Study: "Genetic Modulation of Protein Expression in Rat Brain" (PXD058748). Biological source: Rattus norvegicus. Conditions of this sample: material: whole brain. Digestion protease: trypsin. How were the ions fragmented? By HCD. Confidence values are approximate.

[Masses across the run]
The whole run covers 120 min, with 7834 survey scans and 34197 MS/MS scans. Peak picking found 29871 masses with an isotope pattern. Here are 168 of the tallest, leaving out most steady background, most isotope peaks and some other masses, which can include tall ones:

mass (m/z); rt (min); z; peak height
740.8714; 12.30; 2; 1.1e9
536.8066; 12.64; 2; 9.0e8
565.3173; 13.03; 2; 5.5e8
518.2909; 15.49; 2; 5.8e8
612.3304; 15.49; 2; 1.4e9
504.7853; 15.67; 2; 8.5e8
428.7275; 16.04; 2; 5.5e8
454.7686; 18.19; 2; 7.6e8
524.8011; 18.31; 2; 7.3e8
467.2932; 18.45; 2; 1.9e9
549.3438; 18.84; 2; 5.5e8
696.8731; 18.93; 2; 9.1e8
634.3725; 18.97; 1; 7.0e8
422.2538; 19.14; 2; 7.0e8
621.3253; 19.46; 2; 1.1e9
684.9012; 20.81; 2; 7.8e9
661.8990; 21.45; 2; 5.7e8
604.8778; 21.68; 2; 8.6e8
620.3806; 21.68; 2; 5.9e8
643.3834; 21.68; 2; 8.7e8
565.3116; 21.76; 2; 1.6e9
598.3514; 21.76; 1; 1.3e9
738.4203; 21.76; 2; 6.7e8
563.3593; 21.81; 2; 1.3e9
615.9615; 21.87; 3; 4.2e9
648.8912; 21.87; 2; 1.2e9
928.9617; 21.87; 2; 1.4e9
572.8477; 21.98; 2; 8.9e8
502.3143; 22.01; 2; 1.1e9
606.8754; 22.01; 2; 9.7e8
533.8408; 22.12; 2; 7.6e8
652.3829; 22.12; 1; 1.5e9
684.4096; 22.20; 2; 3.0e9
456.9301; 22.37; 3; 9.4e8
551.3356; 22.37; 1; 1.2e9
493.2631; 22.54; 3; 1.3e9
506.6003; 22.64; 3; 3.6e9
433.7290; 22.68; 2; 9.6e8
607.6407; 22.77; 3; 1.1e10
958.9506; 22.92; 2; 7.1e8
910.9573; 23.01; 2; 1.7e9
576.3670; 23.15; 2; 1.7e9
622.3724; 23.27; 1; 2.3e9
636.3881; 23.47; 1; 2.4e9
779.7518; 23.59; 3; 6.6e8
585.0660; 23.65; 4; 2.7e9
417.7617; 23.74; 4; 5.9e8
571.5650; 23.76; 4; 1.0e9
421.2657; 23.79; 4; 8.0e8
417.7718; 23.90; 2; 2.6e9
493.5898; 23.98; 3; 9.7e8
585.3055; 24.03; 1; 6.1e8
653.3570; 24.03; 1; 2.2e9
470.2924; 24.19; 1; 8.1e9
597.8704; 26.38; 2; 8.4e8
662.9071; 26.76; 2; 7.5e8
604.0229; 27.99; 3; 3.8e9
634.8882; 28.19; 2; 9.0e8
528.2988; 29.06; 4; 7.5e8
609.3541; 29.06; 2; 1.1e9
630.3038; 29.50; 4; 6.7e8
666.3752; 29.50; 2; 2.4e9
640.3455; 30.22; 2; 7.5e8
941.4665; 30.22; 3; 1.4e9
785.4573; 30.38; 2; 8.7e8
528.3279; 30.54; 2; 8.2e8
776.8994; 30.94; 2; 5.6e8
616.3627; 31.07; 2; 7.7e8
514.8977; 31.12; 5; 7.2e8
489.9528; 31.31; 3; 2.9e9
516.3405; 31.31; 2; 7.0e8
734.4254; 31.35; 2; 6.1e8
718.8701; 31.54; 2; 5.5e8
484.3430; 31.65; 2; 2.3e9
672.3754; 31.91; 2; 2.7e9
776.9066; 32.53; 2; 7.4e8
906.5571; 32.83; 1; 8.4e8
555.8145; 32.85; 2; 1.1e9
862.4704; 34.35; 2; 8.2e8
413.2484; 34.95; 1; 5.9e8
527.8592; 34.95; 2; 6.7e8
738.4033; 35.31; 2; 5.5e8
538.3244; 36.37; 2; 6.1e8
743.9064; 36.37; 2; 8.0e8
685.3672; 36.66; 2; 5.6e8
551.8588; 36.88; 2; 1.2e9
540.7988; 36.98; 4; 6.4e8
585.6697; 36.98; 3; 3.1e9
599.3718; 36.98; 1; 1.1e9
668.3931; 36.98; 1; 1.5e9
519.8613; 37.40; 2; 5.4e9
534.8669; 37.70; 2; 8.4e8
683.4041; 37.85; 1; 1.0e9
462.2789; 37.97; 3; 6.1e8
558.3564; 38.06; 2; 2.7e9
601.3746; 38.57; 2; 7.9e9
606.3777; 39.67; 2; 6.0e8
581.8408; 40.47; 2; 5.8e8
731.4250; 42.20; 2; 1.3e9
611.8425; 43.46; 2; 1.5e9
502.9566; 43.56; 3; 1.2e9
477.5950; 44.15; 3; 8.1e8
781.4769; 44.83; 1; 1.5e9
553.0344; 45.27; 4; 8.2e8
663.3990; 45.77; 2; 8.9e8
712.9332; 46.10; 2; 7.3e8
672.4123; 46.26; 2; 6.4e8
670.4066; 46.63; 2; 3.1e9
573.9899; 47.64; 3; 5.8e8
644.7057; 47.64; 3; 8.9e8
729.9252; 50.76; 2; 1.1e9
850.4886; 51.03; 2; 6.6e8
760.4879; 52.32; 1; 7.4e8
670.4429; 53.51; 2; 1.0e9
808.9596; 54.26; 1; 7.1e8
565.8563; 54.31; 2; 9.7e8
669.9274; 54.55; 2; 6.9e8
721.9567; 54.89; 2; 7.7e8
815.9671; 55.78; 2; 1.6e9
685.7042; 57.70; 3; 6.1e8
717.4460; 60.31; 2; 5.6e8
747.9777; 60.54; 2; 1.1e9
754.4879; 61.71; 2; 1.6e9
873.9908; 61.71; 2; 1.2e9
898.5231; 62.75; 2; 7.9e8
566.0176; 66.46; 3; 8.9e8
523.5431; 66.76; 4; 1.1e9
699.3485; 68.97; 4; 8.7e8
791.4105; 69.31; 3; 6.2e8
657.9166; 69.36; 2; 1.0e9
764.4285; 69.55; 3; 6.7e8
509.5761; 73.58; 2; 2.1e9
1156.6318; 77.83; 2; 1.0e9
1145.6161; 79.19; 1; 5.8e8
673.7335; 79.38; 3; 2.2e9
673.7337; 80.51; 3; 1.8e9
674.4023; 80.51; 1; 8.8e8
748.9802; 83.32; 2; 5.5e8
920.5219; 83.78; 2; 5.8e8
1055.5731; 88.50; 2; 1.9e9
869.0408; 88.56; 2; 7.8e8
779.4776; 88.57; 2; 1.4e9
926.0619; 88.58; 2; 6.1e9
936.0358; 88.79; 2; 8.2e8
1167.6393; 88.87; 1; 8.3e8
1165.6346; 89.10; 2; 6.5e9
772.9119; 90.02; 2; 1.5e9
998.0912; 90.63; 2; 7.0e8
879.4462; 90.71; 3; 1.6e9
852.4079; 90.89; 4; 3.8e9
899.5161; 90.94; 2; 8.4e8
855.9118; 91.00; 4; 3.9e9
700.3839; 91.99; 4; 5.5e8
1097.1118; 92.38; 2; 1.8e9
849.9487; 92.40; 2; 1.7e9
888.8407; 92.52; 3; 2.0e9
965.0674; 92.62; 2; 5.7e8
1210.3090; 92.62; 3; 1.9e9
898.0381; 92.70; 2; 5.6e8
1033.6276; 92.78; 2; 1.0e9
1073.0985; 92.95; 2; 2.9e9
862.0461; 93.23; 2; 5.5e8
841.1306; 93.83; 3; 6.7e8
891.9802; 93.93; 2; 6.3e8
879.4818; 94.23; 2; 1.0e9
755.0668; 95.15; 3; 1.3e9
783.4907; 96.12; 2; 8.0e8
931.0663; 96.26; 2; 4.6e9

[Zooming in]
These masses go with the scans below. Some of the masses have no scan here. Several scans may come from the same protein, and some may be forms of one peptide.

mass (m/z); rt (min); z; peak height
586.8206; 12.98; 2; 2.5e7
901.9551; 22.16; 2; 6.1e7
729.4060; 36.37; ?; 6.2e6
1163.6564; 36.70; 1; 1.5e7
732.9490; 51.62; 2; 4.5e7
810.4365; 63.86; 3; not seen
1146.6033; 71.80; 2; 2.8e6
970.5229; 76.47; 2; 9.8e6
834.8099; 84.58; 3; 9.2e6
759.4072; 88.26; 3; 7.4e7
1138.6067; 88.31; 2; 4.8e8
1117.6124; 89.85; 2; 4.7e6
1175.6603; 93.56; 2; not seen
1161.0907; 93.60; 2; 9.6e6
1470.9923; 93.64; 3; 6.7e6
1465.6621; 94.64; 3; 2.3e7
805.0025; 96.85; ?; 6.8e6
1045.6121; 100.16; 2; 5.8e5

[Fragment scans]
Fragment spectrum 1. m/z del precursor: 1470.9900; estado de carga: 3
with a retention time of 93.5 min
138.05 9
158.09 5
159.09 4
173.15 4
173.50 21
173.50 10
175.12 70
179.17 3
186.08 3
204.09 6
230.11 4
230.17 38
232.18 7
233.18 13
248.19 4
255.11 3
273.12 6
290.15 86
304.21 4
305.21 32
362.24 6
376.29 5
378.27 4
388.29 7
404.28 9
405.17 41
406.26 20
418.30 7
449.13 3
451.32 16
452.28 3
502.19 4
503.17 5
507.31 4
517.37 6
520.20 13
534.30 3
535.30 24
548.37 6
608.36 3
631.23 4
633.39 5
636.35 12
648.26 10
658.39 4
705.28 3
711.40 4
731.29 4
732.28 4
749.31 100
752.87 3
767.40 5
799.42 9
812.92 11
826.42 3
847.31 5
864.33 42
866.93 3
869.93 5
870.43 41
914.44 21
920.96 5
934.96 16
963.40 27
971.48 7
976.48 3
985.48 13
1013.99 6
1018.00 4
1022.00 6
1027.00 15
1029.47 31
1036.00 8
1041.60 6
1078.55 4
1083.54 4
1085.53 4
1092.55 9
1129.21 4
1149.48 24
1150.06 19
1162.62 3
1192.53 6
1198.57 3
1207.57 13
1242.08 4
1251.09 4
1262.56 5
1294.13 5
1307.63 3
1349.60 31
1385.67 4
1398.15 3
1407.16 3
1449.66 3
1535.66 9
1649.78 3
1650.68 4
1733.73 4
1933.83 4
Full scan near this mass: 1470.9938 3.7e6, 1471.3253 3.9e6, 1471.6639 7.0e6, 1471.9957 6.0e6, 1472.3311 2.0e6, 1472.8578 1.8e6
Identified fragments:
y1-NH3	158.09
immonium W	159.09
y1	175.12
internal TQ	230.11
y2-NH3	273.12
y2	290.15
whole tag	305.21
a1	378.27
y3	405.17
b1	406.26
internal M[+15.9949]DAD	449.13
y4-H2O	502.19
y4-NH3	503.17
a2	507.31
y4	520.20
b2	535.30
a3	608.36
y5-NH3	631.23
b3	636.35
y5	648.26
internal DYK[+304.2071]	711.40
y6-H2O	731.29
y6-NH3	732.28
y6	749.31
b4	799.42
b8++	812.92
internal DDYK[+304.2071]	826.42
y7-NH3	847.31
y7	864.33
b9++	870.43
b5	914.44
b10++	934.96
y8	963.40
b11-H2O++	976.48
b11++	985.48
b12-H2O++	1027.00
b6	1029.47
b12++	1036.00
b13-H2O++	1083.54
b13++	1092.55
y9	1149.48
b14++	1150.06
b7	1192.53
b15-H2O++	1198.57
b15++	1207.57
b16-H2O++	1242.08
b16++	1251.09
y10	1262.56
b17++	1307.63
y11	1349.60
prec-CH4SO+++	1449.66
y13	1535.66
y14	1650.68
y15-CH4SO	1733.73
y17-CH4SO	1933.83
Best candidate: [+304.2071]-TETYDDYK[+304.2071]DETTIDDSIM[+15.9949]DADSLWVDTQDDDR
Probability: 0.99
Close rivals: n/a
Source protein: Microtubule-associated protein 2 (Map2, P15146)

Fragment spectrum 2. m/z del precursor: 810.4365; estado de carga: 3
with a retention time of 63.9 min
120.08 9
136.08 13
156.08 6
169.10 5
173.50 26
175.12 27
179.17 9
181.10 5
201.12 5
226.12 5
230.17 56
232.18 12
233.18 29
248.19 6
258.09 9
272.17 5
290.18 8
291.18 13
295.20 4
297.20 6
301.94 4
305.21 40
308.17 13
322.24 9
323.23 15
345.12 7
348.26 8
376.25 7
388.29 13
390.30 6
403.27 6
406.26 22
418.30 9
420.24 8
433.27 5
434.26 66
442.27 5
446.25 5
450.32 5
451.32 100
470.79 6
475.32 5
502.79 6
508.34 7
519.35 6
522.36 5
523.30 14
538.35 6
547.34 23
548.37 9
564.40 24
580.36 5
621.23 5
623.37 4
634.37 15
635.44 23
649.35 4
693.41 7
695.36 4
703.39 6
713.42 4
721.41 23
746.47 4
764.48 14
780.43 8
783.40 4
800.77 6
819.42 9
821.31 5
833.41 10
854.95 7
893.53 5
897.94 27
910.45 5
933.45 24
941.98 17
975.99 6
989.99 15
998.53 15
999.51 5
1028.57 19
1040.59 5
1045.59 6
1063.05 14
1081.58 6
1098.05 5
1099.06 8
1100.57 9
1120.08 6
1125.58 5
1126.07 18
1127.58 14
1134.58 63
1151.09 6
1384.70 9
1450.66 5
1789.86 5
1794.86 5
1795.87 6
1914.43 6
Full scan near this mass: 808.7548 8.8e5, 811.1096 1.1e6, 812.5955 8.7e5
Identified fragments:
immonium F	120.08
internal PA	169.10
internal IS	201.12
internal PC[+57.0215]	258.09
whole tag	305.21
internal PC[+57.0215]S	345.12
a1	406.26
b1	434.26
y1	451.32
a2	519.35
b7++	523.30
b2	547.34
y2	564.40
internal PC[+57.0215]SFE	621.23
b3	634.37
y3	635.44
a4	693.41
b10++	695.36
b4-H2O	703.39
b4	721.41
y4-H2O	746.47
y4	764.48
b12++	833.41
y12++	854.95
y5	893.53
b13++	897.94
b14++	933.45
y14++	941.98
b15++	989.99
y15++	998.53
b7-NH3	1028.57
y6	1040.59
b7	1045.59
y9	1384.70
b13	1794.86
b13 isotope	1795.87
Best candidate: [+304.2071]-EISSPARPC[+57.0215]SFEEALK[+304.2071]
Probability: 0.99
Close rivals: n/a
Source protein: Nuclear factor of activated T-cells 5 (Nfat5, D3ZGB1)

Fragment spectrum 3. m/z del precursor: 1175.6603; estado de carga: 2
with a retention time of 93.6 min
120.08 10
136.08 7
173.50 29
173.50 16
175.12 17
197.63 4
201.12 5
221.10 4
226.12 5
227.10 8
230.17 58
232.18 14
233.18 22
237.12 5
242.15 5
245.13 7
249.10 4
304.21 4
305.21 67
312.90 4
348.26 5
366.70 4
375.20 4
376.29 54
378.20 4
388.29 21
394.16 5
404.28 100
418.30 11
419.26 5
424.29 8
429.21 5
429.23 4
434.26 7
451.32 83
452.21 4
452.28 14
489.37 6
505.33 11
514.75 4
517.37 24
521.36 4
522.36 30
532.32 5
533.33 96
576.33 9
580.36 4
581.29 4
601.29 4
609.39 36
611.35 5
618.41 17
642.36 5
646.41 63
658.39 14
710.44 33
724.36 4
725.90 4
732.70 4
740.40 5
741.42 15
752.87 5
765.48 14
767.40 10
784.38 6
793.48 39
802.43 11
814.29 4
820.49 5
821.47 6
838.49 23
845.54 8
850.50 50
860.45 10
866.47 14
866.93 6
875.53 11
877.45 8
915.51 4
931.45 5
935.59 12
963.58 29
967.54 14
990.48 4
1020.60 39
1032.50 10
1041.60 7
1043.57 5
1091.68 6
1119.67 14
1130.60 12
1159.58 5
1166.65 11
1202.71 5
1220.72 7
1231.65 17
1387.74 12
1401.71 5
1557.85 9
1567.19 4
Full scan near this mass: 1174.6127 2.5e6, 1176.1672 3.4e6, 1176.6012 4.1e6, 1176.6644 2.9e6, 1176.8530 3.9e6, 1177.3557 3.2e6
Identified fragments:
immonium F	120.08
immonium Y	136.08
internal VT	201.12
whole tag	305.21
internal FGLG	375.20
a1	376.29
internal TYE	394.16
b1	404.28
y1	451.32
a2	505.33
y2	522.36
b2	533.33
y3	609.39
a3	618.41
b3	646.41
y4	710.44
a4	765.48
b4	793.48
y5-H2O	820.49
y5-NH3	821.47
y5	838.49
b5	850.50
a6	935.59
b6	963.58
y6	967.54
b7	1020.60
a8	1091.68
b8	1119.67
y7	1130.60
prec-H2O++	1166.65
b9-H2O	1202.71
b9	1220.72
y8	1231.65
y10	1387.74
y12	1557.85
Best candidate: [+304.2071]-VELFGLGVTYEQTSAK[+304.2071]
Probability: 0.99
Close rivals: n/a
Source protein: Microtubule-associated protein 2 (Map2, P15146)

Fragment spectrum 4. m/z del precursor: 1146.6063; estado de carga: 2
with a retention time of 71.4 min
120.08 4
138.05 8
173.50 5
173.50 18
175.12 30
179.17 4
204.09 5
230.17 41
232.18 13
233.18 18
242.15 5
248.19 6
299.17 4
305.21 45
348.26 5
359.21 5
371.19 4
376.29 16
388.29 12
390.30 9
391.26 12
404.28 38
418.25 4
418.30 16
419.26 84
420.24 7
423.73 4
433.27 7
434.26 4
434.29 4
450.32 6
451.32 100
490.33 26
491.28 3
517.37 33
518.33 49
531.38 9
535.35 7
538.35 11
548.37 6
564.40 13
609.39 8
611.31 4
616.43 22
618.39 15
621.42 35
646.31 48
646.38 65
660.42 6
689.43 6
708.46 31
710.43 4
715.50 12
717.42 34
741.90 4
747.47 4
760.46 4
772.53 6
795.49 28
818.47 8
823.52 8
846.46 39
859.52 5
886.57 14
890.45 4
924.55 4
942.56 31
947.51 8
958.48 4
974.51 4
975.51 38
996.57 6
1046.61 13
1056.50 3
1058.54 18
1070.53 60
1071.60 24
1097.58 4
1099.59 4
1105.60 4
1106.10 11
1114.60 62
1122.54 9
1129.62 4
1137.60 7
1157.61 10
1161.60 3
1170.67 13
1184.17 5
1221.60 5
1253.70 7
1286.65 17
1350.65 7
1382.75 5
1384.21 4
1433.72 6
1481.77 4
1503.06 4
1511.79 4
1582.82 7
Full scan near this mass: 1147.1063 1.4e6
Identified fragments:
immonium F	120.08
internal VQA	299.17
whole tag	305.21
a1	391.26
b1	419.26
y1-NH3	434.29
y1	451.32
a2	490.33
b2	518.33
y2	564.40
a3	618.39
y3	621.42
b3	646.38
a4	689.43
y4	708.46
b4	717.42
y5	795.49
a5	818.47
b5	846.46
y6-H2O	924.55
y6	942.56
a6	947.51
b6-NH3	958.48
b6	975.51
b7-CH4SO	1058.54
y7	1071.60
prec-CH4SO++	1114.60
b7	1122.54
prec-H2O++	1137.60
b8-CH4SO	1157.61
y8	1170.67
b8	1221.60
y9-CH4SO	1253.70
b9-CH4SO	1286.65
b9	1350.65
y10-CH4SO	1382.75
b10-CH4SO	1433.72
y11-CH4SO	1511.79
y12-CH4SO	1582.82
Best candidate: [+304.2071]-NVQAEEM[+15.9949]VEFSSGLK[+304.2071]
Probability: 0.99
Close rivals: n/a
Source protein: ATP synthase F(1) complex subunit alpha, mitochondrial (Atp5f1a, P15999)

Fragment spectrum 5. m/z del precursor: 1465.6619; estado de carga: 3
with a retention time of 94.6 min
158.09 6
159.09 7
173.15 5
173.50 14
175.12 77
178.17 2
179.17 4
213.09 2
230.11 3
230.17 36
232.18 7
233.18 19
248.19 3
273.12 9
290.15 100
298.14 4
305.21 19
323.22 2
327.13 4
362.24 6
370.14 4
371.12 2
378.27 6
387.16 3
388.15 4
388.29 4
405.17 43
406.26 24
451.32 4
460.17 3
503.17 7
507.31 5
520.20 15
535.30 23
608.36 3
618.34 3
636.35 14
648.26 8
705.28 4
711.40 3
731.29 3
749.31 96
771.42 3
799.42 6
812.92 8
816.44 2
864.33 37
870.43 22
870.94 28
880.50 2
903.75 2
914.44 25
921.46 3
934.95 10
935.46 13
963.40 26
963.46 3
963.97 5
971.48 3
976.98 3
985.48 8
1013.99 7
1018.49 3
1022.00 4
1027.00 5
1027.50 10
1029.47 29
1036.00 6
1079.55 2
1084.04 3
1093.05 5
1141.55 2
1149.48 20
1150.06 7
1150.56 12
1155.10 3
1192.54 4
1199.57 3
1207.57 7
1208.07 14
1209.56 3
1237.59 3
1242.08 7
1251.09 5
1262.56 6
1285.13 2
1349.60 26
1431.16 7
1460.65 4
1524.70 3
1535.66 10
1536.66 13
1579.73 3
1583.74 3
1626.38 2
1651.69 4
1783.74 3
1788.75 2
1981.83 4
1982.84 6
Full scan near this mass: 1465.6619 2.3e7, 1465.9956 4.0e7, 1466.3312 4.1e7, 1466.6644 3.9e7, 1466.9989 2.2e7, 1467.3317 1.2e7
Against scan 1, this peptide measures about 15.98 Da lighter. Recurring here: that scan's y5, y6, y7, y8, y9, y10, y11 and y13.
Identified fragments:
y1-NH3	158.09
immonium W	159.09
y1	175.12
internal TQ	230.11
y2-NH3	273.12
y2	290.15
whole tag	305.21
a1	378.27
y3-H2O	387.16
y3-NH3	388.15
y3	405.17
b1	406.26
internal DTQD	460.17
y4-NH3	503.17
a2	507.31
y4	520.20
b2	535.30
a3	608.36
b3-H2O	618.34
b3	636.35
y5	648.26
internal DYK[+304.2071]	711.40
y6-H2O	731.29
y6	749.31
a4	771.42
b4	799.42
b8++	812.92
y7	864.33
b9++	870.43
b9++ isotope	870.94
b5	914.44
b10++	934.95
b10++ isotope	935.46
y8	963.40
b11++	985.48
b12-H2O++	1027.00
b12-NH3++	1027.50
b6	1029.47
b12++	1036.00
b13-NH3++	1084.04
b14-NH3++	1141.55
y9	1149.48
b14++	1150.06
b14++ isotope	1150.56
b7	1192.54
b15++	1207.57
b15++ isotope	1208.07
b16-H2O++	1242.08
b16++	1251.09
y10	1262.56
y11	1349.60
y13	1535.66
y13 isotope	1536.66
y17	1981.83
y17 isotope	1982.84
Best candidate: [+304.2071]-TETYDDYK[+304.2071]DETTIDDSIMDADSLWVDTQDDDR
Probability: 0.99
Close rivals: n/a
Source protein: Microtubule-associated protein 2 (Map2, P15146)

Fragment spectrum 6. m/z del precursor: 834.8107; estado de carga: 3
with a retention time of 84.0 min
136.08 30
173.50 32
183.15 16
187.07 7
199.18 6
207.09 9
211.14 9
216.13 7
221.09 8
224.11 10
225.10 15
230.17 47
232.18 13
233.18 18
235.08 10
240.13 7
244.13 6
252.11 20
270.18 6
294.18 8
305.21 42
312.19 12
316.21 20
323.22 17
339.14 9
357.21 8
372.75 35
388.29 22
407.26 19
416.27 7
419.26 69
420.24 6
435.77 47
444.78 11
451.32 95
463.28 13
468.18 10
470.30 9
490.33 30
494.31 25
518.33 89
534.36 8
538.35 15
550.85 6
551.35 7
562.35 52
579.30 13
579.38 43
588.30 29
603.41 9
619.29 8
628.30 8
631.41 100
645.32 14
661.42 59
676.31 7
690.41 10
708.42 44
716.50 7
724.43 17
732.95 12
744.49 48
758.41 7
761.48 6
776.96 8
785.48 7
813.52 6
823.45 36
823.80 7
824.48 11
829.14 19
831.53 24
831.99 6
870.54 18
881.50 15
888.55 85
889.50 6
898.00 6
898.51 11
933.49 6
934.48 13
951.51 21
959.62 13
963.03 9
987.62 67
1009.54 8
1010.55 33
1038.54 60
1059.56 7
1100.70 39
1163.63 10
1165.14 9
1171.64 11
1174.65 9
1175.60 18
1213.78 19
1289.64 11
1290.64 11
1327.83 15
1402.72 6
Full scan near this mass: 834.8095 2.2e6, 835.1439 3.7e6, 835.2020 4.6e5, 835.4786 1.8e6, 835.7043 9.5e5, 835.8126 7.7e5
Identified fragments:
internal HS-H2O	207.09
internal NH-CO	224.11
internal HS	225.10
internal SGV	244.13
internal NH	252.11
internal GVL	270.18
whole tag	305.21
internal NHS	339.14
internal LSGV	357.21
b1	419.26
y1	451.32
internal HSQD	468.18
a2	490.33
b2	518.33
y2-NH3	562.35
y7-H2O++	579.30
y2	579.38
y7++	588.30
a3	603.41
b3	631.41
y8++	645.32
y3-H2O	690.41
y3	708.42
a4	716.50
b11-NH3++	724.43
b11++	732.95
b4	744.49
y10++	758.41
b5-H2O	813.52
y4	823.45
prec-NH3+++	829.14
b5	831.53
b6-H2O	870.54
b6	888.55
b14-NH3++	889.50
b14++	898.00
b14++ isotope	898.51
y5-H2O	933.49
y5-NH3	934.48
y5	951.51
a7	959.62
b7	987.62
y6	1038.54
b8	1100.70
y7	1175.60
b9	1213.78
y8	1289.64
y8 isotope	1290.64
b10	1327.83
y9	1402.72
Best candidate: [+304.2071]-NVLLSGVLLNHSQDEQK[+304.2071]
Probability: 0.99
Close rivals: n/a
Source protein: D-ribitol-5-phosphate cytidylyltransferase (Crppa, Q5S6T3)

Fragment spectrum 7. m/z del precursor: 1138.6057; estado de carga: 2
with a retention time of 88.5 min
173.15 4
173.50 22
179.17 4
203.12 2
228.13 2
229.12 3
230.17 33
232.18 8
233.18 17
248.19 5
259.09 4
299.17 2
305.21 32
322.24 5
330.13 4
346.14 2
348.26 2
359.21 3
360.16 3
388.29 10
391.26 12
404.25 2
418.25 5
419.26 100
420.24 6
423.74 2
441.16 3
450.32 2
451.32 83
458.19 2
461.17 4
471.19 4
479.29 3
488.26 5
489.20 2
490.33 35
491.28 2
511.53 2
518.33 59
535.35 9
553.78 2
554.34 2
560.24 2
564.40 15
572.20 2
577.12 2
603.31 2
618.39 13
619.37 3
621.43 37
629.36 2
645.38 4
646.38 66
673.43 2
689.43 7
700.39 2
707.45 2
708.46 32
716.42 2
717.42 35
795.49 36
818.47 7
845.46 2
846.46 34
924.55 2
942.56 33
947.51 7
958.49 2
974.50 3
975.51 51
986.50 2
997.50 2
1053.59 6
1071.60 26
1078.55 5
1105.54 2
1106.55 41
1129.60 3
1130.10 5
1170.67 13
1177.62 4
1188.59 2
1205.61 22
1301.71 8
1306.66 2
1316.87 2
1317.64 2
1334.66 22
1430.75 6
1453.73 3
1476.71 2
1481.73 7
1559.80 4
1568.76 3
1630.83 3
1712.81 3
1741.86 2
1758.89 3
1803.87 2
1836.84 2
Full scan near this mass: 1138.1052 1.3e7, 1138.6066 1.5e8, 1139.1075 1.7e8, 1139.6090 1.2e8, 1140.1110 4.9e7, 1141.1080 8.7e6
Compared with scan 4, this peptide measures about 16.00 Da lighter. The peaks in common include scan 4's y1, y2, y3, y4, y5, y6, y7 and y8. Moved by the same mass: that scan's b7 to 1106.55, b8 to 1205.61, b9 to 1334.66.
Identified fragments:
internal VQ	228.13
internal VE	229.12
internal EE	259.09
internal VQA	299.17
whole tag	305.21
internal AEE	330.13
internal EMV	360.16
a1	391.26
b1	419.26
y1	451.32
internal QAEE	458.19
internal AEEM	461.17
internal EEMV	489.20
a2	490.33
b2	518.33
y2	564.40
a3	618.39
y3	621.43
b3-NH3	629.36
b3	646.38
a4	689.43
b4-NH3	700.39
y4	708.46
b4	717.42
y5	795.49
a5	818.47
b5	846.46
y6-H2O	924.55
y6	942.56
a6	947.51
b6-NH3	958.49
b6	975.51
y7-H2O	1053.59
y7	1071.60
a7	1078.55
b7	1106.55
prec-H2O++	1129.60
prec-NH3++	1130.10
y8	1170.67
a8	1177.62
b8-NH3	1188.59
b8	1205.61
y9	1301.71
a9	1306.66
b9-NH3	1317.64
b9	1334.66
y10	1430.75
a10	1453.73
b10	1481.73
y11	1559.80
b11	1568.76
y12	1630.83
b13	1712.81
y13-NH3	1741.86
y13	1758.89
Best candidate: [+304.2071]-NVQAEEMVEFSSGLK[+304.2071]
Probability: 0.99
Close rivals: n/a
Source protein: ATP synthase F(1) complex subunit alpha, mitochondrial (Atp5f1a, P15999)

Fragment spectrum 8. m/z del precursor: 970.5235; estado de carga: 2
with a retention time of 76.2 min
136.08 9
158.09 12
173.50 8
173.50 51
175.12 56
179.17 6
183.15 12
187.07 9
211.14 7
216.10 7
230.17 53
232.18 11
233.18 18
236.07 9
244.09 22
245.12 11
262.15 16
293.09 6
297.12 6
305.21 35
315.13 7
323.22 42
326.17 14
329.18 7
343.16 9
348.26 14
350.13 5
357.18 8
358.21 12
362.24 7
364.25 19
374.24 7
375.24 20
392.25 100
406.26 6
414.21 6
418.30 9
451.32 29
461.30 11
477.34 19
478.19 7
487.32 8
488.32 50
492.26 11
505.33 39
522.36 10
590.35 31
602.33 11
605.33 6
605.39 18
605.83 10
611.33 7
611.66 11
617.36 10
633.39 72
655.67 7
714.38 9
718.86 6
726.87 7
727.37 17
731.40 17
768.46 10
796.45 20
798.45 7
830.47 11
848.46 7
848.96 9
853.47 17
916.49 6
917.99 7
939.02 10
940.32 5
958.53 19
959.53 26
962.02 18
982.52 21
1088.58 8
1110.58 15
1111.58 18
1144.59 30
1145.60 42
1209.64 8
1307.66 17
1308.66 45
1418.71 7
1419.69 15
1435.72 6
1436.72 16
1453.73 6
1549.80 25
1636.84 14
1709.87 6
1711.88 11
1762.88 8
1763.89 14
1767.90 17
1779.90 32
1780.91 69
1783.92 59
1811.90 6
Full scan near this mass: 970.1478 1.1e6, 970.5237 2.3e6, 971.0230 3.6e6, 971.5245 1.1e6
Identified fragments:
immonium Y	136.08
y1-NH3	158.09
y1	175.12
y2-NH3	245.12
y2	262.15
internal GEQ-H2O	297.12
whole tag	305.21
internal GEQ	315.13
internal VNE	343.16
internal YGE	350.13
internal EQV	357.18
y3-NH3	358.21
a1	364.25
y3	375.24
b1	392.25
a2	477.34
internal QYGE	478.19
b2-H2O	487.32
y4	488.32
b2	505.33
a3	605.39
y5	617.36
b3	633.39
y6-NH3	714.38
y6	731.40
a4	768.46
b4	796.45
y7	830.47
b5	853.47
y8	958.53
prec-NH3++	962.02
b6	982.52
b7	1110.58
b7 isotope	1111.58
y10	1144.59
y10 isotope	1145.60
b8	1209.64
y11	1307.66
y12	1435.72
Best candidate: [+304.2071]-SLQYGEQVNEILSR
Probability: 0.99
Close rivals: n/a
Source protein: DnaJ heat shock protein family (Hsp40) member C13 (Dnajc13, A0A8I6AFJ7)

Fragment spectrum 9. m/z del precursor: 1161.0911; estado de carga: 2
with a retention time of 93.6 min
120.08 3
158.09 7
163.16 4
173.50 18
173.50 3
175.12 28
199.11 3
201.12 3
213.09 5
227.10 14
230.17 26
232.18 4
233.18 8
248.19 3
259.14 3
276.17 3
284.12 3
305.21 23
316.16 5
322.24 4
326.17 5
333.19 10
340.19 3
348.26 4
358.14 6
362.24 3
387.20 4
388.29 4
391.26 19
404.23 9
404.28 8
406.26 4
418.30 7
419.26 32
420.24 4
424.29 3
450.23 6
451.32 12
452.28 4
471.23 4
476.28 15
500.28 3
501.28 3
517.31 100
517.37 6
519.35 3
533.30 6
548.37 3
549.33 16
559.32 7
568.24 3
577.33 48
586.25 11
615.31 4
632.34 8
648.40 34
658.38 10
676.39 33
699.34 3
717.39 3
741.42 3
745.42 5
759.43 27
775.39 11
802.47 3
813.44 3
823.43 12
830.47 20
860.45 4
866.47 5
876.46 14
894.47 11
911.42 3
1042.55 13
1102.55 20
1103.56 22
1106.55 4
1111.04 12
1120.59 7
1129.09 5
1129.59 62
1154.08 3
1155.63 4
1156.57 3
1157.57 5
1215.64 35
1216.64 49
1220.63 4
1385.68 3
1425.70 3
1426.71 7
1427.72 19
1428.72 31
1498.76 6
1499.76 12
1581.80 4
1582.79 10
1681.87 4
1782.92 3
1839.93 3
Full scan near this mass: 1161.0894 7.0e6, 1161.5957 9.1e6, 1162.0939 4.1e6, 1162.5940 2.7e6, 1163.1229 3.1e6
Identified fragments:
y1-NH3	158.09
y1	175.12
internal PE-CO	199.11
internal TV	201.12
internal PD	213.09
internal PE	227.10
y2-NH3	259.14
y2	276.17
internal APD	284.12
whole tag	305.21
y3-NH3	316.16
internal PDL	326.17
y3	333.19
internal LPE	340.19
internal PEM	358.14
y4-NH3	387.20
a1	391.26
y4	404.23
b1	419.26
internal LPEM	471.23
b2	476.28
y5-NH3	500.28
y5	517.31
a3	549.33
b3-H2O	559.32
b3	577.33
internal PEMLD	586.25
y6-NH3	615.31
y6	632.34
a4	648.40
b4-H2O	658.38
b4	676.39
internal PEMLDL	699.34
y7	745.42
b5-CH4SO	759.43
b5	823.43
b6-CH4SO	830.47
a6	866.47
y8	876.46
b6	894.47
b8-CH4SO	1042.55
y10	1102.55
y10 isotope	1103.56
b8	1106.55
prec-CH4SO++	1129.09
b9-CH4SO	1155.63
y11	1215.64
y11 isotope	1216.64
y13	1427.72
y13 isotope	1428.72
y14	1498.76
y15-CH4SO	1581.80
Best candidate: [+304.2071]-NGTVM[+15.9949]APDLPEMLDLAGTR
Probability: 0.99
Close rivals: n/a
Source protein: Microtubule-associated protein 2 (Map2, P15146)

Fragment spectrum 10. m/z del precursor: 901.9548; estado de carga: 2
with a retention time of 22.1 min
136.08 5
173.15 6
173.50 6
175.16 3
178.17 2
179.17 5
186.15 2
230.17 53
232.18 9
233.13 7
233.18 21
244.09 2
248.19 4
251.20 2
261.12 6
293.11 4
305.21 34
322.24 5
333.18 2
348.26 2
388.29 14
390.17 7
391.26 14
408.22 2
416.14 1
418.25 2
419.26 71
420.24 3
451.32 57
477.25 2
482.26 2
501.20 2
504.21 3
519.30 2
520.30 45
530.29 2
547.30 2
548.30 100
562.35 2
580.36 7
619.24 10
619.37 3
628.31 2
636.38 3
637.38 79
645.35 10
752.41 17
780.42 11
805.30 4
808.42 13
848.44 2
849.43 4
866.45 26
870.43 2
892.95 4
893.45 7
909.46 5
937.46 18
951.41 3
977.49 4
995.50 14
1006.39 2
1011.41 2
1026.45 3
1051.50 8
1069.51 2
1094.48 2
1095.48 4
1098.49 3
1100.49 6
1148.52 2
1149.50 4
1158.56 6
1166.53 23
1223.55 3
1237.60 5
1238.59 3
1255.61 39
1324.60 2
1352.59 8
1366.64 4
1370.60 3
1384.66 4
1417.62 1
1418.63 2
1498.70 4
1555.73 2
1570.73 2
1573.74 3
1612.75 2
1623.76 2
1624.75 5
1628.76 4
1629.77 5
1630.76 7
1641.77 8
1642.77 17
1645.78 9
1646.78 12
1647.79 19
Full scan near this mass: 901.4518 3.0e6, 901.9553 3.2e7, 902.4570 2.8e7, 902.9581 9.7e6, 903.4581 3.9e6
Identified fragments:
immonium Y	136.08
internal PY-CO	233.13
internal EN	244.09
internal PY	261.12
internal YE	293.11
whole tag	305.21
internal EPY	390.17
a1	391.26
internal ENDG	416.14
b1	419.26
y1	451.32
internal PYEN	504.21
a2	520.30
b2-H2O	530.29
b2	548.30
y2-H2O	562.35
y2	580.36
internal PYEND	619.24
y3-H2O	619.37
y8++	628.31
y3	637.38
b3	645.35
y4	752.41
a4	780.42
b4	808.42
y5-H2O	848.44
y5-NH3	849.43
y5	866.45
prec-H2O++	892.95
prec-NH3++	893.45
a5	909.46
b5	937.46
y6-H2O	977.49
y6	995.50
b6	1051.50
b7-H2O	1148.52
b7-NH3	1149.50
y7	1158.56
b7	1166.53
b8	1223.55
y8-H2O	1237.60
y8-NH3	1238.59
y8	1255.61
a9	1324.60
b9	1352.59
y9-H2O	1366.64
y9	1384.66
Best candidate: [+304.2071]-NEPYENDGEK[+304.2071]
Probability: 0.99
Close rivals: n/a
Source protein: Phosphatidylinositol transfer protein beta isoform (Pitpnb, P53812)

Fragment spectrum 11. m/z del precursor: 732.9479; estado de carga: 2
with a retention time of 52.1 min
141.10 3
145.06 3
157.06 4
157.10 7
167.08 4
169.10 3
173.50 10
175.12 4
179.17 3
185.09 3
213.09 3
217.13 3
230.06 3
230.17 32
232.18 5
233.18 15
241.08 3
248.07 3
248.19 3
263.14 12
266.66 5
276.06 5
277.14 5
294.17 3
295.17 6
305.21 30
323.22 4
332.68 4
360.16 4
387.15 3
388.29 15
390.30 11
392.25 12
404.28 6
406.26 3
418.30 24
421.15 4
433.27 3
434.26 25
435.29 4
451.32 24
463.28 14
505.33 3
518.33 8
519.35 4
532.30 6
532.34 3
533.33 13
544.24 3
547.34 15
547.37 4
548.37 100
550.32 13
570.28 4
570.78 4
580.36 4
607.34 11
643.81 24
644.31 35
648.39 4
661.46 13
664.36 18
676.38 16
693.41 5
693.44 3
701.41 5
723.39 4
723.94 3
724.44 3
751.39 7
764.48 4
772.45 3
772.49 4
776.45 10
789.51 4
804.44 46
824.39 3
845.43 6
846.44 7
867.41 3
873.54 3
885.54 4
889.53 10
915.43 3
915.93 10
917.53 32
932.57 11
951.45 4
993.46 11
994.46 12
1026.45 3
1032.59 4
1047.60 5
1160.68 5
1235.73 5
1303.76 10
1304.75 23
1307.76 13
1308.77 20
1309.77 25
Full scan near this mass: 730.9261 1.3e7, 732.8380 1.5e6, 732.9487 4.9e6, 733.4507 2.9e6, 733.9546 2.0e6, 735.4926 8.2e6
Identified fragments:
whole tag	305.21
internal EEQ	387.15
a1	390.30
b1	418.30
y1	451.32
a2	519.35
b2	547.34
y2	548.37
a3	648.39
y3	661.46
b3	676.38
prec-H2O++	723.94
prec-NH3++	724.44
y4-NH3	772.49
a4	776.45
y4	789.51
b4	804.44
a5	889.53
b5	917.53
y6	1047.60
Best candidate: [+304.2071]-LEEQLPK[+304.2071]
Probability: 0.98
Close rivals: n/a
Source protein: Maestro heat-like repeat family member 1 (Mroh1, A0A0G2JV05)

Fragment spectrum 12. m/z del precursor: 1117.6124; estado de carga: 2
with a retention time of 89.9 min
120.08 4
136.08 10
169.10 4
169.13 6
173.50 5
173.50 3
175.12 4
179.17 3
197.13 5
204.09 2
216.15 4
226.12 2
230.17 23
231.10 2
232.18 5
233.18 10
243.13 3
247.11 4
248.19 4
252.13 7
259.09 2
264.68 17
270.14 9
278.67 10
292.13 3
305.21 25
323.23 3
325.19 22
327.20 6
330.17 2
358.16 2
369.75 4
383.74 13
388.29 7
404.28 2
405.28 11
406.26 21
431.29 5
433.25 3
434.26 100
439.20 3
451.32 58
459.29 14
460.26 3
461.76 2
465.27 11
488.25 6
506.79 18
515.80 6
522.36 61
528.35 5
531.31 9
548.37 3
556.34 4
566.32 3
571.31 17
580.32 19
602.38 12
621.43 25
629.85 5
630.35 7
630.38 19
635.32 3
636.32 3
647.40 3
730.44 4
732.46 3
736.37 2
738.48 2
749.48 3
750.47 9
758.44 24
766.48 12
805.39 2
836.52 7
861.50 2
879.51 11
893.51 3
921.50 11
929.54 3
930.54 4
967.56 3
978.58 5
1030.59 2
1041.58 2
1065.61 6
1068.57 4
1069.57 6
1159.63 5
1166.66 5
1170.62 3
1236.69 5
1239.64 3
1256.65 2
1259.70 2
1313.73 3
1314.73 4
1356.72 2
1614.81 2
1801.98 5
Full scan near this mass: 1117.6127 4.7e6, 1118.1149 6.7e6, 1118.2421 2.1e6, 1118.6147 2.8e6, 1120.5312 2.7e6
Identified fragments:
immonium F	120.08
immonium Y	136.08
internal PV-CO	169.13
internal PV	197.13
internal EE-CO	231.10
internal EE	259.09
internal QY	292.13
whole tag	305.21
internal PVQ	325.19
internal VEE	358.16
a1	406.26
b1	434.26
internal QYF	439.20
y1	451.32
internal PVQY	488.25
y2	522.36
b2	531.31
a3	602.38
y3	621.43
b3	630.38
internal PVQYF	635.32
a4	730.44
y4-H2O	732.46
internal PVQYFT	736.37
y4	750.47
b4	758.44
y5-H2O	861.50
y5	879.51
a5	893.51
b5	921.50
y6	978.58
y7	1065.61
b6	1068.57
y8	1166.66
b8	1256.65
y9	1313.73
y9 isotope	1314.73
Best candidate: [+304.2071]-EPVQYFTSVEEVAK[+304.2071]
Probability: 0.99
Close rivals: n/a
Source protein: GRB2 associated regulator of MAPK1 subtype 1 (Garem1, A0A8I6AHF4)

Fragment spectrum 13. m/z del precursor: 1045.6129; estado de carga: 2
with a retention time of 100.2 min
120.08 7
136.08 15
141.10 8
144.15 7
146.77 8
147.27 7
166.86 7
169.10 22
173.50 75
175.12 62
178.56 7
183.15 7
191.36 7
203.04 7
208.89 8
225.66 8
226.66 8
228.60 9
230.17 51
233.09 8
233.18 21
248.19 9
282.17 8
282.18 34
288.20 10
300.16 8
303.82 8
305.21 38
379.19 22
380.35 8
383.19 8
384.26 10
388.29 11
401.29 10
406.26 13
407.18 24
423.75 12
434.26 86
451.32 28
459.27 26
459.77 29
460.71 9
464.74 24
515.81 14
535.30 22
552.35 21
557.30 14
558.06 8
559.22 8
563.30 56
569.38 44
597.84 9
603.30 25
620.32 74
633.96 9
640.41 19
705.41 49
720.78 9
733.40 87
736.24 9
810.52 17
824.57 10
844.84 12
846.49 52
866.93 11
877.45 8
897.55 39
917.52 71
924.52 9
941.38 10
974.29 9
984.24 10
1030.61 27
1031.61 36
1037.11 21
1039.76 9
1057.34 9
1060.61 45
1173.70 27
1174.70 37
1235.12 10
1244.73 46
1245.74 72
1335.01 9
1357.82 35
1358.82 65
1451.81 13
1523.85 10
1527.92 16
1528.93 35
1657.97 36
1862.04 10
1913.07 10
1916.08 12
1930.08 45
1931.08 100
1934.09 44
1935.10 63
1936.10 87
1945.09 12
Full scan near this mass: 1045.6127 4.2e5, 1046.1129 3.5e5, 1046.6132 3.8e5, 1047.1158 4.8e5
Identified fragments:
immonium Y	136.08
y1	175.12
internal IAP	282.18
y2	288.20
internal EGI	300.16
whole tag	305.21
y3-NH3	384.26
y3	401.29
a1	406.26
b1	434.26
a2	535.30
y5-NH3	552.35
b2	563.30
y5	569.38
b3	620.32
y6	640.41
a4	705.41
b4	733.40
y8	810.52
b5	846.49
y9	897.55
b6	917.52
b7	1030.61
prec-NH3++	1037.11
y10	1060.61
y11	1173.70
y11 isotope	1174.70
y12	1244.73
y13	1357.82
y15	1527.92
Best candidate: [+304.2071]-EEGILALYSGIAPALLR
Probability: 0.99
Close rivals: n/a
Source protein: Solute carrier family 25 member 14 (Slc25a14, A0A8I6A296)

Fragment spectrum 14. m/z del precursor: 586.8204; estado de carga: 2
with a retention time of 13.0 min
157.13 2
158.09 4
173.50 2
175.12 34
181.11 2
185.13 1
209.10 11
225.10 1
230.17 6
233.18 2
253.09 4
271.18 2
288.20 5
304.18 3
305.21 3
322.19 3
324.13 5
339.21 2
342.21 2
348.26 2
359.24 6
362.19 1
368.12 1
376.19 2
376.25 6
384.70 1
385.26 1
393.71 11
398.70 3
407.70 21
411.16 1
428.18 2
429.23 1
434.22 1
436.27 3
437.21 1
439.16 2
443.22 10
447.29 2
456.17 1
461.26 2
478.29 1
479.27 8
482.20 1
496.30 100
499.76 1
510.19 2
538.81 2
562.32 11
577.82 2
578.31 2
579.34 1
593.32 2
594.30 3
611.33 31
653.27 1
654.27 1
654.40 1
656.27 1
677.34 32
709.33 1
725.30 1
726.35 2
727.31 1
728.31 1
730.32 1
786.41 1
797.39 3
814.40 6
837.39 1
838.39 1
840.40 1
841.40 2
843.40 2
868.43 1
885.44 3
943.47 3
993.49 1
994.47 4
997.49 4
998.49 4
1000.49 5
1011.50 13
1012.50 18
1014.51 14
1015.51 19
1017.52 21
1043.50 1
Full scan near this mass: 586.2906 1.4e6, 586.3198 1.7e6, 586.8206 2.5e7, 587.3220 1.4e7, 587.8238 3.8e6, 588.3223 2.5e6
Identified fragments:
internal AL-CO	157.13
y1-NH3	158.09
y1	175.12
internal HA-CO	181.11
internal AL	185.13
internal HA	209.10
internal DH-CO	225.10
internal DH	253.09
y2-NH3	271.18
y2	288.20
whole tag	305.21
internal HAL	322.19
internal DHA	324.13
y3-NH3	342.21
a1	348.26
y3	359.24
internal DDH	368.12
b1	376.25
b5-H2O++	398.70
b5++	407.70
b6-H2O++	434.22
internal DHAL	437.21
internal ADDH	439.16
b6++	443.22
b2	447.29
y4-H2O	478.29
y4-NH3	479.27
y4	496.30
b7++	499.76
b3	562.32
prec-H2O++	577.82
prec-NH3++	578.31
y5-H2O	593.32
y5-NH3	594.30
y5	611.33
b4	677.34
y6-NH3	709.33
y6	726.35
a5	786.41
y7	797.39
b5	814.40
b6	885.44
Best candidate: [+304.2071]-AADDHALR
Probability: 0.99
Close rivals: n/a
Source protein: Dual specificity calcium/calmodulin-dependent 3',5'-cyclic nucleotide phosphodiesterase 1B (Pde1b, Q01066)

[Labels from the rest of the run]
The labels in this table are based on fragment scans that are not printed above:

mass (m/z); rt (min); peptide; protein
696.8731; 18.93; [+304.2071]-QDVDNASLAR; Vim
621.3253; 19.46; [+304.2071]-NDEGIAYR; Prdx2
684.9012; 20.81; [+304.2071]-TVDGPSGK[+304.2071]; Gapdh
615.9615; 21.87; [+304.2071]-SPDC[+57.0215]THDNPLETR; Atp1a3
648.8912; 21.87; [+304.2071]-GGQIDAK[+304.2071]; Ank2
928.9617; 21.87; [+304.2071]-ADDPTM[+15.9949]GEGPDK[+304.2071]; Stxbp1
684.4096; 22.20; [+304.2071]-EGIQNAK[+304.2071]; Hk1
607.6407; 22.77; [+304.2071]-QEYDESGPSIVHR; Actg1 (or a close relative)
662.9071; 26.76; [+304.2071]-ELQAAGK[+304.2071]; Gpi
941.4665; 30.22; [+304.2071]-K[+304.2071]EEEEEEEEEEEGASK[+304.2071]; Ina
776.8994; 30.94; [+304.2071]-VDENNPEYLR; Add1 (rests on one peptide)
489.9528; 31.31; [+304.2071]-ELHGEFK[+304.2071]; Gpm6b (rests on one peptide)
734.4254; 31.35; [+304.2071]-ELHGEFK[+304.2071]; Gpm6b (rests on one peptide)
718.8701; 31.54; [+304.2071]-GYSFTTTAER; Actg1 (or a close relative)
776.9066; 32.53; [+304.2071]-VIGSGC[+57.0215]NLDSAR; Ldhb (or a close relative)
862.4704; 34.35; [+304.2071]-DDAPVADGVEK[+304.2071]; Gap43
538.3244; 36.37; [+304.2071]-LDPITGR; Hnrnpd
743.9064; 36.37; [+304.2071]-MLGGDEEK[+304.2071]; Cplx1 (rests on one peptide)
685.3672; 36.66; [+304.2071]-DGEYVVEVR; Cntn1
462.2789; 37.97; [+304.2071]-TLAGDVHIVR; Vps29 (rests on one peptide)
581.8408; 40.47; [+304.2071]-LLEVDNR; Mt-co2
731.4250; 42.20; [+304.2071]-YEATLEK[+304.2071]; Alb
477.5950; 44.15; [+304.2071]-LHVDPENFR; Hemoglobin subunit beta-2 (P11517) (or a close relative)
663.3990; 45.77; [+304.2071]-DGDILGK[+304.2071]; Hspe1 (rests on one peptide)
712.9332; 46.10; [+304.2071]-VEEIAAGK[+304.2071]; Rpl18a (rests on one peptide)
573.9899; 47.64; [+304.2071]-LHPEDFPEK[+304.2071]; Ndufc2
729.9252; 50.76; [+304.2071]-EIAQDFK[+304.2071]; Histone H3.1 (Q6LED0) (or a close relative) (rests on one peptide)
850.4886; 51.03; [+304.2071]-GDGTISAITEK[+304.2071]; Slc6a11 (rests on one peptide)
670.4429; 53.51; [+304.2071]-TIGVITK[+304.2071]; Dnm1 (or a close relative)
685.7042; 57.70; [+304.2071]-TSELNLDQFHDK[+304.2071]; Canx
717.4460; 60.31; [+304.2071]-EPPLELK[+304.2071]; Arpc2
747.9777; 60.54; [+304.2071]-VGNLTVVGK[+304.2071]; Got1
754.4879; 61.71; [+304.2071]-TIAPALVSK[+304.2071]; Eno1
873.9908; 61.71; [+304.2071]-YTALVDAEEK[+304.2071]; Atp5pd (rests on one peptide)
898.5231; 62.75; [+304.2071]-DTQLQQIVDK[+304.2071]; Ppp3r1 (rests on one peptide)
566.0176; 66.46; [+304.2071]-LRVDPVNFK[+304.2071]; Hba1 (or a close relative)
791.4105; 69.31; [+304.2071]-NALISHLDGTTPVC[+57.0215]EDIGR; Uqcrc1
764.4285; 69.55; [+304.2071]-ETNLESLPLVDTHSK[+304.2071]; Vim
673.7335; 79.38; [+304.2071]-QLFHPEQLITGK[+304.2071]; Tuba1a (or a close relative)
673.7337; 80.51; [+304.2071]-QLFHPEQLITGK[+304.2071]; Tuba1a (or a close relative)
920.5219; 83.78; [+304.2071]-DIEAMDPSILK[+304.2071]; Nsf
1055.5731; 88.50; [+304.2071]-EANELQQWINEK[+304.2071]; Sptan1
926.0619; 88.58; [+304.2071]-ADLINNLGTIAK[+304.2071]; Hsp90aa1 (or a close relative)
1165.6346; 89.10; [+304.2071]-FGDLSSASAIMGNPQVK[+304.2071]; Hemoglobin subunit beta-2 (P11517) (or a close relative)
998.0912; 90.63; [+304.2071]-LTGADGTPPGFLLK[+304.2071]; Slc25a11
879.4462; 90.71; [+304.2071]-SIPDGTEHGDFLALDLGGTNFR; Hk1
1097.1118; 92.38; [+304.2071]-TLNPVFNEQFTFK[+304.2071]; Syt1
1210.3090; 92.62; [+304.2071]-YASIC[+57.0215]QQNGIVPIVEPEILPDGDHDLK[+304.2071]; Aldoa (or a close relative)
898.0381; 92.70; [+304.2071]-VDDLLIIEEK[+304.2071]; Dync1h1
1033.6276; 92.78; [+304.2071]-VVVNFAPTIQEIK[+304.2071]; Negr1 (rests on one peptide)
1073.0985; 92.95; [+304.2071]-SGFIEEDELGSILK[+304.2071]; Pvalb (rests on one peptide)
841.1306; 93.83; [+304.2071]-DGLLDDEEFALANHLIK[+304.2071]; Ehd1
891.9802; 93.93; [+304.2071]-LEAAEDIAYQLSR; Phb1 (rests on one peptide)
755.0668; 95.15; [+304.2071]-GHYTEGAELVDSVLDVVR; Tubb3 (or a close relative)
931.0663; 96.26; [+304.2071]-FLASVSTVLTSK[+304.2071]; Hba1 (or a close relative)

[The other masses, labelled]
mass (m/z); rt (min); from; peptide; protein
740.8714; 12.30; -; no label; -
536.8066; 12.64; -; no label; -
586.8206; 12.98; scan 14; [+304.2071]-AADDHALR; Pde1b
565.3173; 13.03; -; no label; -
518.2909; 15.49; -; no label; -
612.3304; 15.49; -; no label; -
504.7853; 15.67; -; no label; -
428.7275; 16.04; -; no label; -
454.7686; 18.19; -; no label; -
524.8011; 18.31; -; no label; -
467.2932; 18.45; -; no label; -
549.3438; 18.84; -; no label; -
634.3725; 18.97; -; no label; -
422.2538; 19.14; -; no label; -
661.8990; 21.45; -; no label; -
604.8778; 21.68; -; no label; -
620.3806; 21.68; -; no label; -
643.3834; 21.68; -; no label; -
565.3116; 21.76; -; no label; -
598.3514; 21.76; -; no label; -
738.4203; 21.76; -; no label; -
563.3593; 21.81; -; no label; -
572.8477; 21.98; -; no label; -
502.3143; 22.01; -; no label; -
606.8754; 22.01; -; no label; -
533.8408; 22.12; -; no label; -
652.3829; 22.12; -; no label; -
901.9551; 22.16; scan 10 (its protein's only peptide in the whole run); [+304.2071]-NEPYENDGEK[+304.2071]; Pitpnb (rests on one peptide)
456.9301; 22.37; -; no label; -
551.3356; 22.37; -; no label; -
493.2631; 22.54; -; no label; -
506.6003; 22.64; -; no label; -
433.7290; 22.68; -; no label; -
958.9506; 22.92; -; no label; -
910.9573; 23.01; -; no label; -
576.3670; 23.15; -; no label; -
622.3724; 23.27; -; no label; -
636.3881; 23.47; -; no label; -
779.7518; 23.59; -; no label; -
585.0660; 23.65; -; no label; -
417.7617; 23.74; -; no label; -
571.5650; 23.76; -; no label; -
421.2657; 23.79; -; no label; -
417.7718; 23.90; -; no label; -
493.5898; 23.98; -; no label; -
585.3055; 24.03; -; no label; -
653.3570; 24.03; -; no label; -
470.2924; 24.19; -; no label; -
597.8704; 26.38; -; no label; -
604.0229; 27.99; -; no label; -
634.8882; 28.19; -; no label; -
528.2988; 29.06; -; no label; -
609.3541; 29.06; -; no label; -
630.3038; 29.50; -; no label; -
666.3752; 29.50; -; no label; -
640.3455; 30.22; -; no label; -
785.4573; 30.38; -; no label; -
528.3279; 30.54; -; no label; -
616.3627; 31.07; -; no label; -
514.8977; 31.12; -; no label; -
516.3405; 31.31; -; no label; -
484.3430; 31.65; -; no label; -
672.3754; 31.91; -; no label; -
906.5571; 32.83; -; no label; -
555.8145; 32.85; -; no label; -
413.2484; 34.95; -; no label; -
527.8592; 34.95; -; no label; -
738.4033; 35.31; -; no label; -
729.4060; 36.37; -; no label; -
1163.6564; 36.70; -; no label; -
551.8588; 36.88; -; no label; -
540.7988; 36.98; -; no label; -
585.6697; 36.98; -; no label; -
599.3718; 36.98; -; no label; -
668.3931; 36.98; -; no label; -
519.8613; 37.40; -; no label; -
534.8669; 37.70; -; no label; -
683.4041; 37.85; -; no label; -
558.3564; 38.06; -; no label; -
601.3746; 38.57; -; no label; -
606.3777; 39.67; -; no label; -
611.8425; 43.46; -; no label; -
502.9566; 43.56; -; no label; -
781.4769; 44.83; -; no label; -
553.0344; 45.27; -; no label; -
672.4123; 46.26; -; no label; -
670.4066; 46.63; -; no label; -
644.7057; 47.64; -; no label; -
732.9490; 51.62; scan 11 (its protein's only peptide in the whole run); [+304.2071]-LEEQLPK[+304.2071]; Mroh1 (rests on one peptide)
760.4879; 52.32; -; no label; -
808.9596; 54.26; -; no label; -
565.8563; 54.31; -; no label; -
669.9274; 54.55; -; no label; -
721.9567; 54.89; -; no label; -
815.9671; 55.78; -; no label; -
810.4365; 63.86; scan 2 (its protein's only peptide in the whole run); [+304.2071]-EISSPARPC[+57.0215]SFEEALK[+304.2071]; Nfat5 (rests on one peptide)
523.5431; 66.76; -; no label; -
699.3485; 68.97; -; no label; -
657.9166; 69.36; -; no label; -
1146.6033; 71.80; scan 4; [+304.2071]-NVQAEEM[+15.9949]VEFSSGLK[+304.2071]; Atp5f1a
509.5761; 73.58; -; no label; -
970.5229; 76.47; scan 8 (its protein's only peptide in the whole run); [+304.2071]-SLQYGEQVNEILSR; Dnajc13 (rests on one peptide)
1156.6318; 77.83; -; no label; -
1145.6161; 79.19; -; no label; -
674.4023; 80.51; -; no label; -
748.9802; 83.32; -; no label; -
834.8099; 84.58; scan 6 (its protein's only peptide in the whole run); [+304.2071]-NVLLSGVLLNHSQDEQK[+304.2071]; Crppa (rests on one peptide)
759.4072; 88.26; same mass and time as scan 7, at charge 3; [+304.2071]-NVQAEEMVEFSSGLK[+304.2071]; Atp5f1a
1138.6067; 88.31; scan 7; [+304.2071]-NVQAEEMVEFSSGLK[+304.2071]; Atp5f1a
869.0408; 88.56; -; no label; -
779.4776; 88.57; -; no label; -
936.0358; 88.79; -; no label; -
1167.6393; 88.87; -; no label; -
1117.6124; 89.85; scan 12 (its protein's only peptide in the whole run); [+304.2071]-EPVQYFTSVEEVAK[+304.2071]; Garem1 (rests on one peptide)
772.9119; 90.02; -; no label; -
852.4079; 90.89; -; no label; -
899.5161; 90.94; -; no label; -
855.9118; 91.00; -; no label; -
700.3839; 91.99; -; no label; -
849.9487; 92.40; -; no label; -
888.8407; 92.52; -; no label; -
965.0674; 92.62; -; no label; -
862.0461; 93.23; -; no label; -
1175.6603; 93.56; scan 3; [+304.2071]-VELFGLGVTYEQTSAK[+304.2071]; Map2
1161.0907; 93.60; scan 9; [+304.2071]-NGTVM[+15.9949]APDLPEMLDLAGTR; Map2
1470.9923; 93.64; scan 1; [+304.2071]-TETYDDYK[+304.2071]DETTIDDSIM[+15.9949]DADSLWVDTQDDDR; Map2
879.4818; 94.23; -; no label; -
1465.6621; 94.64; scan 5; [+304.2071]-TETYDDYK[+304.2071]DETTIDDSIMDADSLWVDTQDDDR; Map2
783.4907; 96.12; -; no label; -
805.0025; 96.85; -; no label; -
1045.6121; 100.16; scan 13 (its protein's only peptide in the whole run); [+304.2071]-EEGILALYSGIAPALLR; Slc25a14 (rests on one peptide)

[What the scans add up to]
- Scans 1, 3, 5 and 9: 3 peptides of Microtubule-associated protein 2 (Map2, P15146). These scans cover residues 802-820, 990-1005 and 1372-1403 of its 1861 residues.